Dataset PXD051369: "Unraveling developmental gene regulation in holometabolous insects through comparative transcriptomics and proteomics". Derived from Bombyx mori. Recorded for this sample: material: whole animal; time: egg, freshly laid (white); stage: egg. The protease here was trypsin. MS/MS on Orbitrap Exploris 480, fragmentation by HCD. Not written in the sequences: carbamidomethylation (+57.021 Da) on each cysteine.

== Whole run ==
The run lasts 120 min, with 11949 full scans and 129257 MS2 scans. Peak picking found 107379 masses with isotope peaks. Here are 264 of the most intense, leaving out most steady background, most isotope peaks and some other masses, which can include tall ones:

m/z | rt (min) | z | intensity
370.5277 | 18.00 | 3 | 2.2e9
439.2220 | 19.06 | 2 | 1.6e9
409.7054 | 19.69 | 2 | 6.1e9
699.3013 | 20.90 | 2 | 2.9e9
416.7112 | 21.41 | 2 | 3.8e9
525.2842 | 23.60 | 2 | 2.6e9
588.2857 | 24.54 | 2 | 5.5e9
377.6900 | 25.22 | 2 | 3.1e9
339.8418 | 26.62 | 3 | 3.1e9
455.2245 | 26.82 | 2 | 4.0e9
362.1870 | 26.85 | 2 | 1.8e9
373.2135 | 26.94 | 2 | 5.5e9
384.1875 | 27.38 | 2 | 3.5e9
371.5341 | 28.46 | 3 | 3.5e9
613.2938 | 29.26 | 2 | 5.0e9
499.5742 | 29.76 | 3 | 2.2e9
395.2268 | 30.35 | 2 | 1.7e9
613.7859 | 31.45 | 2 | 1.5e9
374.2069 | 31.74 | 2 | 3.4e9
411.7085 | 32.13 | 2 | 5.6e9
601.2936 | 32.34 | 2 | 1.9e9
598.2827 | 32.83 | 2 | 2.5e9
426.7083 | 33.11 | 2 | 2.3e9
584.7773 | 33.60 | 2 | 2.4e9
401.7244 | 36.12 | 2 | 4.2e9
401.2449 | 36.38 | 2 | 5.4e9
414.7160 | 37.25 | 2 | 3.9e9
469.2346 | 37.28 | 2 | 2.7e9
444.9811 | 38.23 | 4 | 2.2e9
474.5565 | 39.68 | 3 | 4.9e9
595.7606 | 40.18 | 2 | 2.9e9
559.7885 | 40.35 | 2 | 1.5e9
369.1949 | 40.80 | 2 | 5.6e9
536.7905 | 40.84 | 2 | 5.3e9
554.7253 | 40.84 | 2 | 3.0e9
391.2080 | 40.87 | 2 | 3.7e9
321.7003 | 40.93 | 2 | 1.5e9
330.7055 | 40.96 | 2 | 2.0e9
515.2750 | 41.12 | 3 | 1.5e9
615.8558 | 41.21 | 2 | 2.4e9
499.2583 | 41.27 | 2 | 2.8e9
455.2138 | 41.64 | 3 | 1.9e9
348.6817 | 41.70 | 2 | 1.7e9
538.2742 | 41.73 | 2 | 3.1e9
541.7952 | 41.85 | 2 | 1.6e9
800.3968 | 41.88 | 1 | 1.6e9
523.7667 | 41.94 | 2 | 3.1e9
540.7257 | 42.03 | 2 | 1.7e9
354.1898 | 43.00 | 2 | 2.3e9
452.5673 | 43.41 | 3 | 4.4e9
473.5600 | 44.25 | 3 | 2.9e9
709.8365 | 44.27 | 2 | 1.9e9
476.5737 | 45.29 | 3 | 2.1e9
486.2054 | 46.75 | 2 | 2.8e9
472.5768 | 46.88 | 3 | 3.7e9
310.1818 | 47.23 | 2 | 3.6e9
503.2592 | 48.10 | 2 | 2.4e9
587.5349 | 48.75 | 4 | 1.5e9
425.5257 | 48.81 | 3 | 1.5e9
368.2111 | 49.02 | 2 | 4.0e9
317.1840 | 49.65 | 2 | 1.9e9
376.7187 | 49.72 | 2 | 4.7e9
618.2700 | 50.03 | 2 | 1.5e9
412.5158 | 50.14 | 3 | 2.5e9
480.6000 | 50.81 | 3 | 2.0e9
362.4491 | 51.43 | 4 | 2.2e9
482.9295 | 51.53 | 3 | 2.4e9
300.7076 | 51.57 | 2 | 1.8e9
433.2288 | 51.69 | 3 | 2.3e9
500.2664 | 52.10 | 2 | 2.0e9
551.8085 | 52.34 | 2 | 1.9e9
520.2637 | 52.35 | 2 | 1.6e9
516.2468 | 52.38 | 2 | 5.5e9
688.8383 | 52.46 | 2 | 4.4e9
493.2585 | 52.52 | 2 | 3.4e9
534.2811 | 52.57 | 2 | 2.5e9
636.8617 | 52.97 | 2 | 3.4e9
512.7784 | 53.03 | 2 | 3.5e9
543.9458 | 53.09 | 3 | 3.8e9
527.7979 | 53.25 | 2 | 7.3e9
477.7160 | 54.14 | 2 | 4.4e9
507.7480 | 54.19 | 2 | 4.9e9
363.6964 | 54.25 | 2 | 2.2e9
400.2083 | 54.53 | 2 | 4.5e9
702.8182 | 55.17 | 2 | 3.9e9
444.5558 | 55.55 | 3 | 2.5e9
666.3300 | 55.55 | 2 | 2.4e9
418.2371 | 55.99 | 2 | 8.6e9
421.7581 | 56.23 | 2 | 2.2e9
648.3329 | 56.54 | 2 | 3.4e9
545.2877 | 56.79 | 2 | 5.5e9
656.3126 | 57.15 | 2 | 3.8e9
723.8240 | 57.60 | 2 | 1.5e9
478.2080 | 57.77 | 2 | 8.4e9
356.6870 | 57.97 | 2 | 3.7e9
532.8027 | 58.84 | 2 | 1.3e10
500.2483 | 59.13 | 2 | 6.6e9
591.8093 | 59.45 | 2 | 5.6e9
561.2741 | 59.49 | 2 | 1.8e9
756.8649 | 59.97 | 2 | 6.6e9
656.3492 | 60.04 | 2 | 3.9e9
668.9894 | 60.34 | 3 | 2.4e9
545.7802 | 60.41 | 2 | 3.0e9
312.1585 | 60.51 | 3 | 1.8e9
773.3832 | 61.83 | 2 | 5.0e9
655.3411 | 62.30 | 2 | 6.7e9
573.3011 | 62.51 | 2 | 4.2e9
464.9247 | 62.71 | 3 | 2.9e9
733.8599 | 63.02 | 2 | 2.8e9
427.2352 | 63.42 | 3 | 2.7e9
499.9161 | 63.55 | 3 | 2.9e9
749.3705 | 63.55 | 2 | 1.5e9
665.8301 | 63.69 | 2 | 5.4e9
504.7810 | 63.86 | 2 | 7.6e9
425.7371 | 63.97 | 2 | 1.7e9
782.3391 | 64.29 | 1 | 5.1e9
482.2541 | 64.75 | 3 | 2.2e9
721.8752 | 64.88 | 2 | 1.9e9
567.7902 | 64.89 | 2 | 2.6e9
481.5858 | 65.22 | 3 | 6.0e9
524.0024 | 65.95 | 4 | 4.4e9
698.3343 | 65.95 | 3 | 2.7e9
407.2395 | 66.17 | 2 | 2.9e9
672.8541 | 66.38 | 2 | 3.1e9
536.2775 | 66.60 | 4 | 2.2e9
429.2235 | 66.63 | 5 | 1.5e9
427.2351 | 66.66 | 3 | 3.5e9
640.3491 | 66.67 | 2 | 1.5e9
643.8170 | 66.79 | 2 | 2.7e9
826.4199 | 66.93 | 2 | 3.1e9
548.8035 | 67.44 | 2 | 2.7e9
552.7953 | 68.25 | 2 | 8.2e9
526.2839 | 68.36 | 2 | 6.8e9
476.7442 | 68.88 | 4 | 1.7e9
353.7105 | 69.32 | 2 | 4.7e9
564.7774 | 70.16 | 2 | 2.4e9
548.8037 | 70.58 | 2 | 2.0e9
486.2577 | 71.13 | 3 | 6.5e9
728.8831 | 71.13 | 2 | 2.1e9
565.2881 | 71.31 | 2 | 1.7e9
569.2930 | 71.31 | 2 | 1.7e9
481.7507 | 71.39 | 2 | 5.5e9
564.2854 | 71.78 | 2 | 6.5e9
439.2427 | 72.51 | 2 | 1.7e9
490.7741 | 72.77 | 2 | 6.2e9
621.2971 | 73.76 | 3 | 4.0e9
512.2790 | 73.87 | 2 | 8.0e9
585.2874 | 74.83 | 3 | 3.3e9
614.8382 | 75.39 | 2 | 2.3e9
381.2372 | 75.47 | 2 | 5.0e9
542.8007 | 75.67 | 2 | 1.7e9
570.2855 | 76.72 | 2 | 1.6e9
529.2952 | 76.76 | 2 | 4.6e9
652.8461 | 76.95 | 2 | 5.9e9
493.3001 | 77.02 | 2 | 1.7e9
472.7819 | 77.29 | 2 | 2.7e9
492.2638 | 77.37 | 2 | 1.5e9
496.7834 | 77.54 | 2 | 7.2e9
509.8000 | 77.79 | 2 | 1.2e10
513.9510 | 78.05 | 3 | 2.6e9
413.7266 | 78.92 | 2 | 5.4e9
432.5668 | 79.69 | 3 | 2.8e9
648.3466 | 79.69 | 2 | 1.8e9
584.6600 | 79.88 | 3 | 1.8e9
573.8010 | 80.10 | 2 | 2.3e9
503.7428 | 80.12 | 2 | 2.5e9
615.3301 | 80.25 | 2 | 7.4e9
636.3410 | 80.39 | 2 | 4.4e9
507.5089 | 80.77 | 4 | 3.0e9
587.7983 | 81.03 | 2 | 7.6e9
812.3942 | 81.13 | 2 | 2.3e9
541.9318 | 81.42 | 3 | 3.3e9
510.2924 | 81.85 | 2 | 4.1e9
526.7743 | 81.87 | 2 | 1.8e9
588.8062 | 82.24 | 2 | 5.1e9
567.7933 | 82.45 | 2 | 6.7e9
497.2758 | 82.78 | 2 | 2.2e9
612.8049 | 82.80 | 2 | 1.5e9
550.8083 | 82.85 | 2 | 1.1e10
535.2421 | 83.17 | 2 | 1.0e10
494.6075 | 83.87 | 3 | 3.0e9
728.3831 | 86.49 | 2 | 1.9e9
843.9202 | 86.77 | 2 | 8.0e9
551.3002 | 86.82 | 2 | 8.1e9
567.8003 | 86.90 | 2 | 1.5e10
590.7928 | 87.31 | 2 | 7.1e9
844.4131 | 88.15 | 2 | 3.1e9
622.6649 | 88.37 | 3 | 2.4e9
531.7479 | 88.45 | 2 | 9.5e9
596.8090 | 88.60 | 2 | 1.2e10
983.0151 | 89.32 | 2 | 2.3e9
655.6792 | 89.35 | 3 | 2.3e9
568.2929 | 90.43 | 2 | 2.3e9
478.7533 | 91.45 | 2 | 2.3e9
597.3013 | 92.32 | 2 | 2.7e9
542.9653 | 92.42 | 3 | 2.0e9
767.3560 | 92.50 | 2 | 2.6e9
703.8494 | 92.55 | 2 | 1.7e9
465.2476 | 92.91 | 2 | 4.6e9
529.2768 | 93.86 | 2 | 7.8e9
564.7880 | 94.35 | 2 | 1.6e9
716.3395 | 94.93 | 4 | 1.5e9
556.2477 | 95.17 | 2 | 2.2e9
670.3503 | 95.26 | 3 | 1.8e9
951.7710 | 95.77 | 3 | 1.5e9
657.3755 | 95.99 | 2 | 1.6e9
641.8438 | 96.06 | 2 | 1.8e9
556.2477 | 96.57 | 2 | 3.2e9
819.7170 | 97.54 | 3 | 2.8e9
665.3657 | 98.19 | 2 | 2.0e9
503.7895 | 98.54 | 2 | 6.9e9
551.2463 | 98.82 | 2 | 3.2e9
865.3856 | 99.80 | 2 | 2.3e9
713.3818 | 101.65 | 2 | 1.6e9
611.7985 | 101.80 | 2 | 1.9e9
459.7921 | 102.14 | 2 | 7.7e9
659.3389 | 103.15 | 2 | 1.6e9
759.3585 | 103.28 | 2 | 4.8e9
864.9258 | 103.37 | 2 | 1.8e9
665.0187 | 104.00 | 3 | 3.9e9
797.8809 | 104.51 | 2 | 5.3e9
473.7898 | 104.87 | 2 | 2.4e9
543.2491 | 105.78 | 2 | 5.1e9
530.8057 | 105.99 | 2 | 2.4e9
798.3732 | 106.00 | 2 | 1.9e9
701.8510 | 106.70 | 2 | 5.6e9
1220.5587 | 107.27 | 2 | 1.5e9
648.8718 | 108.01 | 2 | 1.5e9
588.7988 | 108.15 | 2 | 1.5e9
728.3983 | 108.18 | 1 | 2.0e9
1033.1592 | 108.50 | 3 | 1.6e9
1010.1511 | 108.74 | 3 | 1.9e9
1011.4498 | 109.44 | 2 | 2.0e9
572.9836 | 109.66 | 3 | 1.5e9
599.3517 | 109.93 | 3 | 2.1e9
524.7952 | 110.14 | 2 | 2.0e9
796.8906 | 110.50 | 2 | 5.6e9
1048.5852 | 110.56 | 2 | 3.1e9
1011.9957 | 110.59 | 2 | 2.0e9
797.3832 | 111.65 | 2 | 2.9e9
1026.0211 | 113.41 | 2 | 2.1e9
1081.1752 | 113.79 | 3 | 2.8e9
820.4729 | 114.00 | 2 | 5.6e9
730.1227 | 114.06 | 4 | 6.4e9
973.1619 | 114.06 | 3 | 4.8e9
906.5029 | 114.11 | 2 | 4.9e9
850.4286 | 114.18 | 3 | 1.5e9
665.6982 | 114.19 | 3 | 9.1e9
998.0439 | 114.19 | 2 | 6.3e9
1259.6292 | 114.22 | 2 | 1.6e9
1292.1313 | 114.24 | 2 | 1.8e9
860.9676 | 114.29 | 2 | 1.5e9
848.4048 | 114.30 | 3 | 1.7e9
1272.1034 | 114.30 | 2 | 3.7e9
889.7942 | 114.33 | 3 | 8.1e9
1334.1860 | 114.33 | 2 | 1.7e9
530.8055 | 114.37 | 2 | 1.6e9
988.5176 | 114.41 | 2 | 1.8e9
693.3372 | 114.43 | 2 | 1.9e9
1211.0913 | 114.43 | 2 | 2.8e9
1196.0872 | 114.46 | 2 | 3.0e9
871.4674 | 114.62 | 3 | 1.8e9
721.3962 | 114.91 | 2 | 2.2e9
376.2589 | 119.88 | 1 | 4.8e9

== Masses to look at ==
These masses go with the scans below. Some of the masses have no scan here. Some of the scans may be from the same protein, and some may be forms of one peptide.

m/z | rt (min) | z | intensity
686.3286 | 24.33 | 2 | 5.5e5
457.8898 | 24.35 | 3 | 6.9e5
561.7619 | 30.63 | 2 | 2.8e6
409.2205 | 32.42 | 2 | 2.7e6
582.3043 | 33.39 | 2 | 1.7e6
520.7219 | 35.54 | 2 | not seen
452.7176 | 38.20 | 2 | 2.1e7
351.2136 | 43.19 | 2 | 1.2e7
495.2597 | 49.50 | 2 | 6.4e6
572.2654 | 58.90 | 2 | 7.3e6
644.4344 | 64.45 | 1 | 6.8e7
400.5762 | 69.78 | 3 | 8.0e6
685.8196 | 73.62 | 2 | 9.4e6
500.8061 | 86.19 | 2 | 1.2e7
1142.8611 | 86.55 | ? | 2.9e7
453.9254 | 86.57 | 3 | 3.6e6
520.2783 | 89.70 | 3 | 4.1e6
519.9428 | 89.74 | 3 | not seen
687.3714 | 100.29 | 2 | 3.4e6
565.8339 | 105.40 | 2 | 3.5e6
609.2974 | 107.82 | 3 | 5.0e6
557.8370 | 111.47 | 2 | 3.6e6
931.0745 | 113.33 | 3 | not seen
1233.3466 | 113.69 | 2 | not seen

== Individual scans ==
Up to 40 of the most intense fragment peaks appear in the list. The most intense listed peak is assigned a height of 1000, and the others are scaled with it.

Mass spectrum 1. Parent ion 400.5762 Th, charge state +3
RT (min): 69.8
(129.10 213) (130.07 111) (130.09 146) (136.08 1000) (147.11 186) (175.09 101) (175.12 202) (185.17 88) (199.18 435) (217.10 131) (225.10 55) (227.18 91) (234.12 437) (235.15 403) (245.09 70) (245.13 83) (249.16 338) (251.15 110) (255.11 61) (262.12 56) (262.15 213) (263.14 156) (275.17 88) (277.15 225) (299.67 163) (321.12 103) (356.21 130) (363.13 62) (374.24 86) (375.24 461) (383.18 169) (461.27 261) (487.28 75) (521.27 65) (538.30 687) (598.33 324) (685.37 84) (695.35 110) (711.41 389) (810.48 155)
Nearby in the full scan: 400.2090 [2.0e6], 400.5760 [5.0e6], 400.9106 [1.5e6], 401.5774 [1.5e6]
Matched peaks:
147.11: y1
275.17: y3
374.24: y4
461.27: y5
598.33: y6
299.67: y6++
711.41: y7
356.21: y7++
810.48: y8
487.28: y9++
227.18: b2
129.10: y1-H2O
130.09: y1-NH3
199.18: a2
225.10: internal HS
235.15: internal YV-CO
249.16: internal LY-CO
251.15: internal LH
263.14: internal YV
277.15: internal LY
136.08: imm Y
Rank 1: ILYVLHSVGAK
Reliability: secure

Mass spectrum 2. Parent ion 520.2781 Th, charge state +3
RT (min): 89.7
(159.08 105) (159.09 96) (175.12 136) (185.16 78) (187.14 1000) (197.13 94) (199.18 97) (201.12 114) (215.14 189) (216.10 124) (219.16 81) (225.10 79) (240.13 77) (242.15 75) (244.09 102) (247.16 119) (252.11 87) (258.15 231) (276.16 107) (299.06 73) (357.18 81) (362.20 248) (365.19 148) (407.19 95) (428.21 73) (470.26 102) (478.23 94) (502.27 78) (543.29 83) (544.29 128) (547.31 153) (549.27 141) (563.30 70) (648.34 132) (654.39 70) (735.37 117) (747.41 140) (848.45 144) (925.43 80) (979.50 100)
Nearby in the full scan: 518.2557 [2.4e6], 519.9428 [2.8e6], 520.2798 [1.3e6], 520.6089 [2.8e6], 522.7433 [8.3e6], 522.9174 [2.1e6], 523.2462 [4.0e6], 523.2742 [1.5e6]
Matched peaks:
276.16: y2
407.19: y3
478.23: y4
549.27: y5
648.34: y6
735.37: y7
848.45: y8
979.50: y9
215.14: b2
258.15: y2-H2O
197.13: b2-H2O
187.14: a2
201.12: internal LS
242.15: internal VAA
252.11: internal NH
365.19: internal INH
Rank 1: TLINHMLSVAAMEK isolated at M+1
Reliability: secure

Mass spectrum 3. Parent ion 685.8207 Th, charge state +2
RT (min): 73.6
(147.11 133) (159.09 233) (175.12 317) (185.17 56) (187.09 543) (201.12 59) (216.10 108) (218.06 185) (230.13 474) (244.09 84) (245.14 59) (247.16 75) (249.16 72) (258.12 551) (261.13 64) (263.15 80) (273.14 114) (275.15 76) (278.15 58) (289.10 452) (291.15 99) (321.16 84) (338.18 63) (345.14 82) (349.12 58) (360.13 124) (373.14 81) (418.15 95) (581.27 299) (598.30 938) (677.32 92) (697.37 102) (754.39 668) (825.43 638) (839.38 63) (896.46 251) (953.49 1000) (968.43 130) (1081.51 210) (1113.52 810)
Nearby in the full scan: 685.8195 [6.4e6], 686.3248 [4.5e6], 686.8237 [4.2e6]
Matched peaks:
175.12: y1
338.18: y2
598.30: y4
697.37: y5
754.39: y6
825.43: y7
896.46: y8
953.49: y9
1113.52: y10
258.12: b2
418.15: b3
321.16: y2-NH3
581.27: y4-NH3
230.13: a2
218.06: internal CG
289.10: internal CGA
360.13: internal CGAA
159.09: imm W
Rank 1: AWCGAAGVPYYR
Reliability: secure

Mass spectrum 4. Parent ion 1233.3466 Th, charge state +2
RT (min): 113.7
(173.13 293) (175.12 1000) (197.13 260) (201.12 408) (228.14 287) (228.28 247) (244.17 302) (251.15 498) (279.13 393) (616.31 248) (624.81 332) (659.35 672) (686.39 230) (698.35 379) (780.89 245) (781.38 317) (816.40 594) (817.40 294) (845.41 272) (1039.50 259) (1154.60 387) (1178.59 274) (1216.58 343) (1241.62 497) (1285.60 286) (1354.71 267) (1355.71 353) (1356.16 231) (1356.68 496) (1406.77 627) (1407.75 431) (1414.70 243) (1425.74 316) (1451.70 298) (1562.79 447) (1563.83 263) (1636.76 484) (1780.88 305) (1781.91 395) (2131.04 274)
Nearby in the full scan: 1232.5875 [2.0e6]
Matched peaks: none
Rank 1: no reliable match

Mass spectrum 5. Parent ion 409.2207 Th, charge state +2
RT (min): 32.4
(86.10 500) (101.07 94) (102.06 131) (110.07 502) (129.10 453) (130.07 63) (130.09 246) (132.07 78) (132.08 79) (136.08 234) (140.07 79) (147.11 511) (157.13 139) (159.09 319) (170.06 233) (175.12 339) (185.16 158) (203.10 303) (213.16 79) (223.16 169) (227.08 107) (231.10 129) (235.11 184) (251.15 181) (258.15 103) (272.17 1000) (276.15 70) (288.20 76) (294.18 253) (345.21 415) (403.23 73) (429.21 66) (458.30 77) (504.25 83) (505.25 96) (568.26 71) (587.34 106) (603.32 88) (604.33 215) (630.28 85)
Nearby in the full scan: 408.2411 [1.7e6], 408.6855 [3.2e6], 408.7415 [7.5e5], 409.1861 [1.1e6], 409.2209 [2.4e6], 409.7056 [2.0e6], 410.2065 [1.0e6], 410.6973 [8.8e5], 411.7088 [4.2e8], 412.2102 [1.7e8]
Matched peaks:
147.11: y1
345.21: y3
458.30: y4
587.34: y5
231.10: b2
129.10: y1-H2O
130.09: y1-NH3
203.10: a2
86.10: imm L/I
102.06: imm E
Rank 1: TEELPTK
Reliability: secure

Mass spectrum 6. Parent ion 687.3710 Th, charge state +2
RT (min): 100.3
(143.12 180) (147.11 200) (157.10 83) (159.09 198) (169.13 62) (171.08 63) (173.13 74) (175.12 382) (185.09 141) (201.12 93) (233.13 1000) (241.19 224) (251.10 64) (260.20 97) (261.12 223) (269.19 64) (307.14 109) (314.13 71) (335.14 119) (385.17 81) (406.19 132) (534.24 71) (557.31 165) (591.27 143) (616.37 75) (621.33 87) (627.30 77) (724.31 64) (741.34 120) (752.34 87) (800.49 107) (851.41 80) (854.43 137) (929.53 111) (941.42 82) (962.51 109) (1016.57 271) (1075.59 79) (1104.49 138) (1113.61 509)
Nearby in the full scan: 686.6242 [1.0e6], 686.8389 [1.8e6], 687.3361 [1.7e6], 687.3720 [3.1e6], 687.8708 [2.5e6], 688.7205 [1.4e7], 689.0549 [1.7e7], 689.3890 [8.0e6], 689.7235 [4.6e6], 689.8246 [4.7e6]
Matched peaks:
147.11: y1
260.20: y2
616.37: y5
800.49: y7
929.53: y8
1016.57: y9
1113.61: y10
557.31: y10++
261.12: b2
233.13: a2
157.10: internal PS-CO
185.09: internal PS
314.13: internal PSE
385.17: internal PSEA
627.30: internal PSEALE
Rank 1: PYPSEALENILK
Reliability: secure

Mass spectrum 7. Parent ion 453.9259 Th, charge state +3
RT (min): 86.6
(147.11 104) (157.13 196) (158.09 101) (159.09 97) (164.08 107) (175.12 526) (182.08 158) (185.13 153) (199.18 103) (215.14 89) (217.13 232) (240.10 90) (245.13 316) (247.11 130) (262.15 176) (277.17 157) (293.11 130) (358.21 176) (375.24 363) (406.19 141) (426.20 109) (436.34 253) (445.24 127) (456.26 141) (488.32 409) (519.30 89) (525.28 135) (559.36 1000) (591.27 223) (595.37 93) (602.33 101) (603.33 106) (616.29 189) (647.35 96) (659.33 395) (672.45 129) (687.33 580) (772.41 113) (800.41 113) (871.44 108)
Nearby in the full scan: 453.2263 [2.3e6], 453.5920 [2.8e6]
Matched peaks:
175.12: y1
262.15: y2
375.24: y3
488.32: y4
559.36: y5
672.45: y6
456.26: b4
616.29: b5
687.33: b6
800.41: b7
871.44: b8
158.09: y1-NH3
245.13: y2-NH3
358.21: y3-NH3
659.33: a6
772.41: a7
157.13: internal AI-CO
185.13: internal AI
Rank 1: GRLECAIALLSR isolated at M+1
Reliability: secure

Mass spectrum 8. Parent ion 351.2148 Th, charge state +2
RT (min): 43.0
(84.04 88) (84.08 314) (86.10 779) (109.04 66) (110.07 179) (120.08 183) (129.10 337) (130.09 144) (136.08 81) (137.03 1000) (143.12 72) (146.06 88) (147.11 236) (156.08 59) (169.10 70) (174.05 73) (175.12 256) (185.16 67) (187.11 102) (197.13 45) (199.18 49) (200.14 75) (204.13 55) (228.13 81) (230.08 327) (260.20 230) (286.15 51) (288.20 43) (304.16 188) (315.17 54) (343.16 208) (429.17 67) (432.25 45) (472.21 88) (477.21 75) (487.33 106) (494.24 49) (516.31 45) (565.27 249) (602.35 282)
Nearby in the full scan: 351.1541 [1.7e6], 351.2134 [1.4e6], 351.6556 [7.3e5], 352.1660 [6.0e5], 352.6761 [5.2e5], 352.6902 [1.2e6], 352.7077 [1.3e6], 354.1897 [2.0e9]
Matched peaks: none
Rank 1: no confident match

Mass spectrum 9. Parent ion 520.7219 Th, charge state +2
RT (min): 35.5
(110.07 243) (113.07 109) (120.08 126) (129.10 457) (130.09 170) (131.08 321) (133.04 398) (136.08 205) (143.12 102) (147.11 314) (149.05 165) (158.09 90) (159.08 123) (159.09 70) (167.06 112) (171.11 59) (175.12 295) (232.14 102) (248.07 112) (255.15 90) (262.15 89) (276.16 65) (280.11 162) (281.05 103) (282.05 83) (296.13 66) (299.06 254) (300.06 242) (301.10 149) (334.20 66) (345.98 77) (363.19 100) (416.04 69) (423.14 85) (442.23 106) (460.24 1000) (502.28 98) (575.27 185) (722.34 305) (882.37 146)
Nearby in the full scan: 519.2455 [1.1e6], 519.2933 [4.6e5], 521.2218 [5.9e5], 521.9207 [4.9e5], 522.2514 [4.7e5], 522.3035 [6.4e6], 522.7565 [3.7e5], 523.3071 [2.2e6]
Matched peaks:
147.11: y1
276.16: y2
363.19: y3
460.24: y4
575.27: y5
722.34: y6
882.37: y7
159.08: b2
129.10: y1-H2O
130.09: y1-NH3
442.23: y4-H2O
301.10: b3-H2O
131.08: a2
248.07: internal SC
423.14: internal CFD
120.08: imm F
133.04: imm C(cam)
Rank 1: ASCFDPSEK
Reliability: secure

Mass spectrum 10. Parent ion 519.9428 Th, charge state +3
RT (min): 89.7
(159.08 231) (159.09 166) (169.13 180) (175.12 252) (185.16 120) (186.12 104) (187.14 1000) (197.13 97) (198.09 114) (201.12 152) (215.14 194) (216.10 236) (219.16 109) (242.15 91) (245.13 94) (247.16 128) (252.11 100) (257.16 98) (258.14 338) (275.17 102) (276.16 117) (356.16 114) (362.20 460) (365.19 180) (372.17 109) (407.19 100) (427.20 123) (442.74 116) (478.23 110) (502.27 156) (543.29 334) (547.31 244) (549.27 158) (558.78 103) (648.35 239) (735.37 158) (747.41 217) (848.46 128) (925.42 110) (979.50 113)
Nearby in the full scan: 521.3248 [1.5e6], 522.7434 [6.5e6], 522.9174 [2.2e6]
Matched peaks:
276.16: y2
407.19: y3
478.23: y4
549.27: y5
648.35: y6
735.37: y7
848.46: y8
979.50: y9
558.78: y10++
215.14: b2
258.14: y2-H2O
197.13: b2-H2O
187.14: a2
242.15: internal VAA
365.19: internal INH
Rank 1: TLINHMLSVAAMEK
Reliability: secure

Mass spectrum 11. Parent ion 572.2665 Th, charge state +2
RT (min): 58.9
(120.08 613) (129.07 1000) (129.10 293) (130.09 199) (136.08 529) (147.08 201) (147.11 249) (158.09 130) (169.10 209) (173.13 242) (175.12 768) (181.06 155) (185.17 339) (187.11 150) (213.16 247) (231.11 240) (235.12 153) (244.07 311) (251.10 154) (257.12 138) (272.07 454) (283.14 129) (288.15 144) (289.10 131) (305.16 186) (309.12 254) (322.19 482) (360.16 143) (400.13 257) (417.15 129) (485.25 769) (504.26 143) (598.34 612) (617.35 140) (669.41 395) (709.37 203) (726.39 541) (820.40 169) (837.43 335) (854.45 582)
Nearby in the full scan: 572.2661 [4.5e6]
Matched peaks:
175.12: y1
322.19: y2
485.25: y3
598.34: y4
726.39: y5
854.45: y6
158.09: y1-NH3
305.16: y2-NH3
709.37: y5-NH3
837.43: y6-NH3
272.07: b2-H2O
400.13: b3-H2O
257.12: internal QQ
289.10: internal CQ
417.15: internal CQQ
120.08: imm F
136.08: imm Y
Rank 1: ECQQLYFR
Reliability: secure

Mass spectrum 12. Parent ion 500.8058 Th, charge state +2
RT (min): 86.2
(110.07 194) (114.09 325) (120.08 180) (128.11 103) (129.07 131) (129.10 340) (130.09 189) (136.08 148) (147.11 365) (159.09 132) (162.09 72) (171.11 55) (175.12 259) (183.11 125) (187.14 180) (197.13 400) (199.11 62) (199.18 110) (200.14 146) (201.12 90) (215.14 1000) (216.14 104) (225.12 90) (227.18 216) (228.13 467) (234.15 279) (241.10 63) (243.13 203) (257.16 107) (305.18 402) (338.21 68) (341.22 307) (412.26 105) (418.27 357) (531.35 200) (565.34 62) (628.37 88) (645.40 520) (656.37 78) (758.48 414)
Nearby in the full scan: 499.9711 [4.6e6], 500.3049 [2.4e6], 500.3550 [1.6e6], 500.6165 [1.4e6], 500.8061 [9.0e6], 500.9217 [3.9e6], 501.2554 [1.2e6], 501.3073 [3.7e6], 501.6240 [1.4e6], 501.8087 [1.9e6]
Matched peaks:
147.11: y1
234.15: y2
305.18: y3
418.27: y4
531.35: y5
645.40: y6
758.48: y7
243.13: b2
129.10: y1-H2O
130.09: y1-NH3
201.12: y4-NH3++
628.37: y6-NH3
225.12: b2-H2O
338.21: b3-H2O
565.34: b5-H2O
215.14: a2
199.18: internal II-CO
200.14: internal IN-CO
227.18: internal II
228.13: internal IN
341.22: internal IIN
412.26: internal NILA
Rank 1: EIINILASK
Reliability: secure

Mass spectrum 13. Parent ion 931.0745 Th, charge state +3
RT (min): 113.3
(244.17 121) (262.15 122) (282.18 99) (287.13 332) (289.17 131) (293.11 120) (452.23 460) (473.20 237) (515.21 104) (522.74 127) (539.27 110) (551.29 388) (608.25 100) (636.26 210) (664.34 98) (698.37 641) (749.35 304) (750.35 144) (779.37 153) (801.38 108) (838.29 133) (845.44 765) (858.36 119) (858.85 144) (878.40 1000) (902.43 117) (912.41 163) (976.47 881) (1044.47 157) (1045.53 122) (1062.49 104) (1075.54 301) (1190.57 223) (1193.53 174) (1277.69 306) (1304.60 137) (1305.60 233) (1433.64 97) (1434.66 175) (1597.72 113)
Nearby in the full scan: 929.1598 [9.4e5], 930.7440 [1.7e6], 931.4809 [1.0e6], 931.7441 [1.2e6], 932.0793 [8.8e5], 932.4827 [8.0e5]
Matched peaks: none
Rank 1: no peptide assigned

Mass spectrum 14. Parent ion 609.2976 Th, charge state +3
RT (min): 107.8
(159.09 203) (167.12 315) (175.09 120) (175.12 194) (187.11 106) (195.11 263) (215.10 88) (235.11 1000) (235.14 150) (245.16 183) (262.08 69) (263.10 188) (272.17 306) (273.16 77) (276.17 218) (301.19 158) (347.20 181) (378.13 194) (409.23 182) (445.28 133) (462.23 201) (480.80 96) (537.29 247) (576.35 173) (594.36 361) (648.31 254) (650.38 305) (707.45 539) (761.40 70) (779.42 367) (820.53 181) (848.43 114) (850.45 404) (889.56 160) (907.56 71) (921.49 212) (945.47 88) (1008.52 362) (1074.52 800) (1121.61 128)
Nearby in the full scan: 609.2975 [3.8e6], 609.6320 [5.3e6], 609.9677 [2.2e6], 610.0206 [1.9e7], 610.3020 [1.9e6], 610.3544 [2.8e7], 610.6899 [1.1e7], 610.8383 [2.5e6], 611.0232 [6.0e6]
Matched peaks:
175.12: y1
347.20: y3
462.23: y4
648.31: y5
761.40: y6
848.43: y7
1074.52: y9
263.10: b2
378.13: b3
235.11: a2
159.09: imm W
Rank 1: DFDVFKPESLWDTAR
Reliability: secure

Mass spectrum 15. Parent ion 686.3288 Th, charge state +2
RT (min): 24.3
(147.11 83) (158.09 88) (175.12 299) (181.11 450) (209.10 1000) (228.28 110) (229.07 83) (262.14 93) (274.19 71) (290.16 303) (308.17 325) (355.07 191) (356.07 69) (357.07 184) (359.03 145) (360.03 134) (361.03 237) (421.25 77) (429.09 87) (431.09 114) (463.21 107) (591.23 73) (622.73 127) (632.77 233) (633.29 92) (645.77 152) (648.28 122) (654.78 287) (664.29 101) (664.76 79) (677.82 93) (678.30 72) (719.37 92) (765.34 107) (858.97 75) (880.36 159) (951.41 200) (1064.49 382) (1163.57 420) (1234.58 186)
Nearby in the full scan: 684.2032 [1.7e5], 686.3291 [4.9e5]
Matched peaks:
147.11: y1
262.14: y2
463.21: y4
664.29: y6
765.34: y7
880.36: y8
951.41: y9
1064.49: y10
1163.57: y11
1234.58: y12
209.10: b2
308.17: b3
421.25: b4
290.16: b3-H2O
181.11: a2
677.82: parent-NH3++
Rank 1: HAVLADTSNNSDK
Reliability: secure

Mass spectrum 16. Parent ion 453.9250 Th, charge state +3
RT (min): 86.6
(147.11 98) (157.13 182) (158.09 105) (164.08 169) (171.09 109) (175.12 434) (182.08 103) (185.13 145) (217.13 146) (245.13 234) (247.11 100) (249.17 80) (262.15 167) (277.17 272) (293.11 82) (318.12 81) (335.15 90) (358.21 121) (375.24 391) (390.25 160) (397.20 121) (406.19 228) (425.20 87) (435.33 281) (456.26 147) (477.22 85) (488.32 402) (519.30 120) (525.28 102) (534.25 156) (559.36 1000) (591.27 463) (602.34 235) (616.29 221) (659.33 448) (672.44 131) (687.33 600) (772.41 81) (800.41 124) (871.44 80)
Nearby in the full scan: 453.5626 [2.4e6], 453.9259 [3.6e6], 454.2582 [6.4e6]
Matched peaks:
175.12: y1
262.15: y2
375.24: y3
488.32: y4
559.36: y5
672.44: y6
456.26: b4
616.29: b5
687.33: b6
800.41: b7
871.44: b8
158.09: y1-NH3
245.13: y2-NH3
358.21: y3-NH3
659.33: a6
772.41: a7
157.13: internal AI-CO
185.13: internal AI
Rank 1: GRLECAIALLSR isolated at M+1
Reliability: secure

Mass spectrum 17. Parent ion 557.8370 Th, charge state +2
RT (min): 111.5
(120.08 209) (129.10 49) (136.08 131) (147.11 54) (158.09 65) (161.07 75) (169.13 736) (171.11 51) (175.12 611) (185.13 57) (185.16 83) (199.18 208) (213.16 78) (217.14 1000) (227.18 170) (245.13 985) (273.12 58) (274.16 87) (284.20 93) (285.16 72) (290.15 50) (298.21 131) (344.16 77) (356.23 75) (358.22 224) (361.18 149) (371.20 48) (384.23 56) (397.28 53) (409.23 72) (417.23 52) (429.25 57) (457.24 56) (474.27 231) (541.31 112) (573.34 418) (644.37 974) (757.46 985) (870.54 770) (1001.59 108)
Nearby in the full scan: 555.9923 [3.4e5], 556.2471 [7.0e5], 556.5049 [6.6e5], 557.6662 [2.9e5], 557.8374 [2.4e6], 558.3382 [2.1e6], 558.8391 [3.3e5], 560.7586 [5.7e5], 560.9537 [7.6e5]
Matched peaks:
175.12: y1
290.15: y2
361.18: y3
474.27: y4
573.34: y5
644.37: y6
757.46: y7
870.54: y8
1001.59: y9
245.13: b2
358.22: b3
158.09: y1-NH3
273.12: y2-NH3
344.16: y3-NH3
457.24: y4-NH3
217.14: a2
171.11: internal AV
185.13: internal LA
185.16: internal VL-CO
199.18: internal IL-CO
213.16: internal VL
227.18: internal IL
284.20: internal LAV
298.21: internal ILA
397.28: internal ILAV
429.25: internal MILA
Rank 1: LMILAVLADR
Reliability: secure

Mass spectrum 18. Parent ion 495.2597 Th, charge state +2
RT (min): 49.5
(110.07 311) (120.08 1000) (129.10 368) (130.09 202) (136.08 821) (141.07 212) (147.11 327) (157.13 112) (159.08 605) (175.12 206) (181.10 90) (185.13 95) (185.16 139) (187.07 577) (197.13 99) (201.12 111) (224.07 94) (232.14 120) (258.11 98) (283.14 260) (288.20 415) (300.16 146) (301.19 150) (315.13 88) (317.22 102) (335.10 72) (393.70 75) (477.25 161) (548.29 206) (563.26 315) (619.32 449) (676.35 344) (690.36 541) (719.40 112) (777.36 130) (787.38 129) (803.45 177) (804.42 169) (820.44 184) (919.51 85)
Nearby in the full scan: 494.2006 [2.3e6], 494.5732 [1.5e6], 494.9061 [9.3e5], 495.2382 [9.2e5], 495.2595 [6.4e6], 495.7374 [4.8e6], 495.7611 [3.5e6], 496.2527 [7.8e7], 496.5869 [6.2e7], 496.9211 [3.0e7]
Matched peaks:
147.11: y1
317.22: y3
477.25: y4
548.29: y5
619.32: y6
690.36: y7
803.45: y8
187.07: b2
300.16: b3
129.10: y1-H2O
130.09: y1-NH3
159.08: a2
Rank 1: GELAAACGLK
Reliability: secure

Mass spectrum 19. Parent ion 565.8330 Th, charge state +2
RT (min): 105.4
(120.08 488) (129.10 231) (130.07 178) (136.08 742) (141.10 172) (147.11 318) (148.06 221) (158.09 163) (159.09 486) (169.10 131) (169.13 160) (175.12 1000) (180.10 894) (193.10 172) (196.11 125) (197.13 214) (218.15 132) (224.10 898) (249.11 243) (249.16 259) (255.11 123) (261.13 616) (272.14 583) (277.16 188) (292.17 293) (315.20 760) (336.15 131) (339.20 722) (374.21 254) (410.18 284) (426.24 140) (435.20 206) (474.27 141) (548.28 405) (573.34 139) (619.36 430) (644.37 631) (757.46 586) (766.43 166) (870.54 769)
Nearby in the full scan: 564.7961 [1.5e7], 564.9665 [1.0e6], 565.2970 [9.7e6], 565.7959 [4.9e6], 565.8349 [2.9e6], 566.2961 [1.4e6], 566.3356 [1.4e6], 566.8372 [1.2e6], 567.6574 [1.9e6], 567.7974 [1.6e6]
Against scan 17, the neutral mass is about 15.99 Da heavier. Shared peaks include that scan's y1, y4, y5, y6, y7 and y8. Shifted by that mass: that scan's b2 to 261.13, b3 to 374.21.
Matched peaks:
175.12: y1
474.27: y4
573.34: y5
644.37: y6
757.46: y7
870.54: y8
261.13: b2
374.21: b3
158.09: y1-NH3
272.14: y2-H2O
197.13: b2-CH4SO
Rank 1: LM[Oxidation]ILAVLADR
Reliability: secure

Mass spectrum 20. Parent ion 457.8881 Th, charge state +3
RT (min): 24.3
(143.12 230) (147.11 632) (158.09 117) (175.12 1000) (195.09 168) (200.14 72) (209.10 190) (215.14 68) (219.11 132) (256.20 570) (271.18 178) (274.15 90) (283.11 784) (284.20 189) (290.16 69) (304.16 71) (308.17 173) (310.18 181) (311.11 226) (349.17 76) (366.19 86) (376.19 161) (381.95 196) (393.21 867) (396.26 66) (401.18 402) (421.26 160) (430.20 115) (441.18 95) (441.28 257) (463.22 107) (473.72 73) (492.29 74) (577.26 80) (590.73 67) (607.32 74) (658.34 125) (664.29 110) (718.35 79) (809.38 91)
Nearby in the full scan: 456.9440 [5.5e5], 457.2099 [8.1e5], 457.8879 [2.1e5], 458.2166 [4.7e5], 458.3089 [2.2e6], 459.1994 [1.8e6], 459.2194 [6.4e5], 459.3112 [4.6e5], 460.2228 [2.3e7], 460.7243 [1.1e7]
The same neutral mass as scan 15, in a different charge state and at about the same time. Recurring here: scan 15's b2, b3, b4, y1, y4 and y6.
Matched peaks:
147.11: y1
349.17: y3
463.22: y4
577.26: y5
664.29: y6
209.10: b2
308.17: b3
421.26: b4
492.29: b5
607.32: b6
304.16: b6++
290.16: b3-H2O
284.20: internal AVL
Rank 1: HAVLADTSNNSDK
Reliability: secure

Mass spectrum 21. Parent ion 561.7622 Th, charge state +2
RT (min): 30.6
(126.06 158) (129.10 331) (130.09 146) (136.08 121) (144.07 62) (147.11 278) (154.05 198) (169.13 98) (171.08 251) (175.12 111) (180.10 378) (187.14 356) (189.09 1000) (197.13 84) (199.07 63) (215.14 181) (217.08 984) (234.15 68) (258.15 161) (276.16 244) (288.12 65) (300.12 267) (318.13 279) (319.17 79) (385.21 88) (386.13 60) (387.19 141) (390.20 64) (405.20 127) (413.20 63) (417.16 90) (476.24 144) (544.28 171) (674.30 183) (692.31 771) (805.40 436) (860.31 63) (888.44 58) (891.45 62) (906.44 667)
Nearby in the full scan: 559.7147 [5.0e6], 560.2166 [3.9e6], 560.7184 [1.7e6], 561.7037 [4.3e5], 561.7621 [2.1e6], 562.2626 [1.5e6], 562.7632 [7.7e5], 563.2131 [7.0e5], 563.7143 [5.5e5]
Matched peaks:
147.11: y1
276.16: y2
405.20: y3
476.24: y4
692.31: y6
805.40: y7
906.44: y8
217.08: b2
318.13: b3
129.10: y1-H2O
130.09: y1-NH3
258.15: y2-H2O
387.19: y3-H2O
674.30: y6-H2O
888.44: y8-H2O
199.07: b2-H2O
300.12: b3-H2O
413.20: b4-H2O
189.09: a2
187.14: internal TL-CO
197.13: internal TL-H2O
215.14: internal TL
288.12: internal ESA
417.16: internal ESAE
Rank 1: SETLESAEEK
Reliability: secure

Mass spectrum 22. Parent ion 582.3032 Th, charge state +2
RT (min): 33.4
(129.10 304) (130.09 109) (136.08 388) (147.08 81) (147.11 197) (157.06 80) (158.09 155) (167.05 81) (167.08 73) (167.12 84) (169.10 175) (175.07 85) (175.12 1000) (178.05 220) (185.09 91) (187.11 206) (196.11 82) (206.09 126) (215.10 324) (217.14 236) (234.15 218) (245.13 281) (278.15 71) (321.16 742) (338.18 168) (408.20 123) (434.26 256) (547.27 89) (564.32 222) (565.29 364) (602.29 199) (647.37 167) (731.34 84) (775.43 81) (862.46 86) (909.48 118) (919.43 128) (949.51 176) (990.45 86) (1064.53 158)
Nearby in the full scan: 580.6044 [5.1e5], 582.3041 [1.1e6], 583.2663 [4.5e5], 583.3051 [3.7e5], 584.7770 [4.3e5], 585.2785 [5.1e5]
Matched peaks:
147.11: y1
234.15: y2
434.26: y4
647.37: y6
775.43: y7
862.46: y8
949.51: y9
1064.53: y10
215.10: b2
129.10: y1-H2O
130.09: y1-NH3
187.11: a2
Rank 1: VDSSQNVSISK
Reliability: probable

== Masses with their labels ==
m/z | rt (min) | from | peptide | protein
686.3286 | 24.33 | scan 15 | HAVLADTSNNSDK | phospholipase A2 (A0A8R1WNI2)
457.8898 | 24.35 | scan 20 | HAVLADTSNNSDK | phospholipase A2 (A0A8R1WNI2)
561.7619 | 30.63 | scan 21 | SETLESAEEK | phospholipase A2 (A0A8R1WNI2)
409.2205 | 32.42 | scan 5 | TEELPTK | phospholipase A2 (A0A8R1WNI2)
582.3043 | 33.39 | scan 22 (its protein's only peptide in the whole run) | VDSSQNVSISK | Mismatch repair endonuclease PMS2 (A0A8R2DPQ6) (rests on one peptide)
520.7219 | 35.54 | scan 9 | ASCFDPSEK | phospholipase A2 (A0A8R1WNI2)
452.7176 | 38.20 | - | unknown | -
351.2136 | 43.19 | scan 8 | unknown | -
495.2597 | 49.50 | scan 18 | GELAAACGLK | phospholipase A2 (A0A8R1WNI2)
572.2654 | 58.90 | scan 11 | ECQQLYFR | phospholipase A2 (A0A8R1WNI2)
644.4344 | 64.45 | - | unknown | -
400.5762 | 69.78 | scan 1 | ILYVLHSVGAK | phospholipase A2 (A0A8R1WNI2)
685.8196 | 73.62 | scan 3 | AWCGAAGVPYYR | phospholipase A2 (A0A8R1WNI2)
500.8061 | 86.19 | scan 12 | EIINILASK | phospholipase A2 (A0A8R1WNI2)
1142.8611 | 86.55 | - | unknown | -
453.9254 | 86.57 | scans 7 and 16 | GRLECAIALLSR isolated at M+1 | phospholipase A2 (A0A8R1WNI2)
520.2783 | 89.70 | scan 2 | TLINHMLSVAAMEK isolated at M+1 | phospholipase A2 (A0A8R1WNI2)
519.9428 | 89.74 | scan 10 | TLINHMLSVAAMEK | phospholipase A2 (A0A8R1WNI2)
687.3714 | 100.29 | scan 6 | PYPSEALENILK | phospholipase A2 (A0A8R1WNI2)
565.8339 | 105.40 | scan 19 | LM[Oxidation]ILAVLADR | phospholipase A2 (A0A8R1WNI2)
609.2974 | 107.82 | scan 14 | DFDVFKPESLWDTAR | phospholipase A2 (A0A8R1WNI2)
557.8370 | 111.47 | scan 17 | LMILAVLADR | phospholipase A2 (A0A8R1WNI2)
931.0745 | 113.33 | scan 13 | unknown | -
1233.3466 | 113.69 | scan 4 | unknown | -

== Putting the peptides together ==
- Scans 1, 2, 3, 5, 6, 7, 9, 10, 11, 12, 14, 15, 16, 17, 18, 19, 20 and 21: 14 peptides of phospholipase A2 (A0A8R1WNI2). These scans cover residues 12-18, 79-88, 202-210, 324-335, 383-406, 440-462, 522-529, 540-551, 568-577, 676-685, 702-716 and 745-756 of its 808 residues.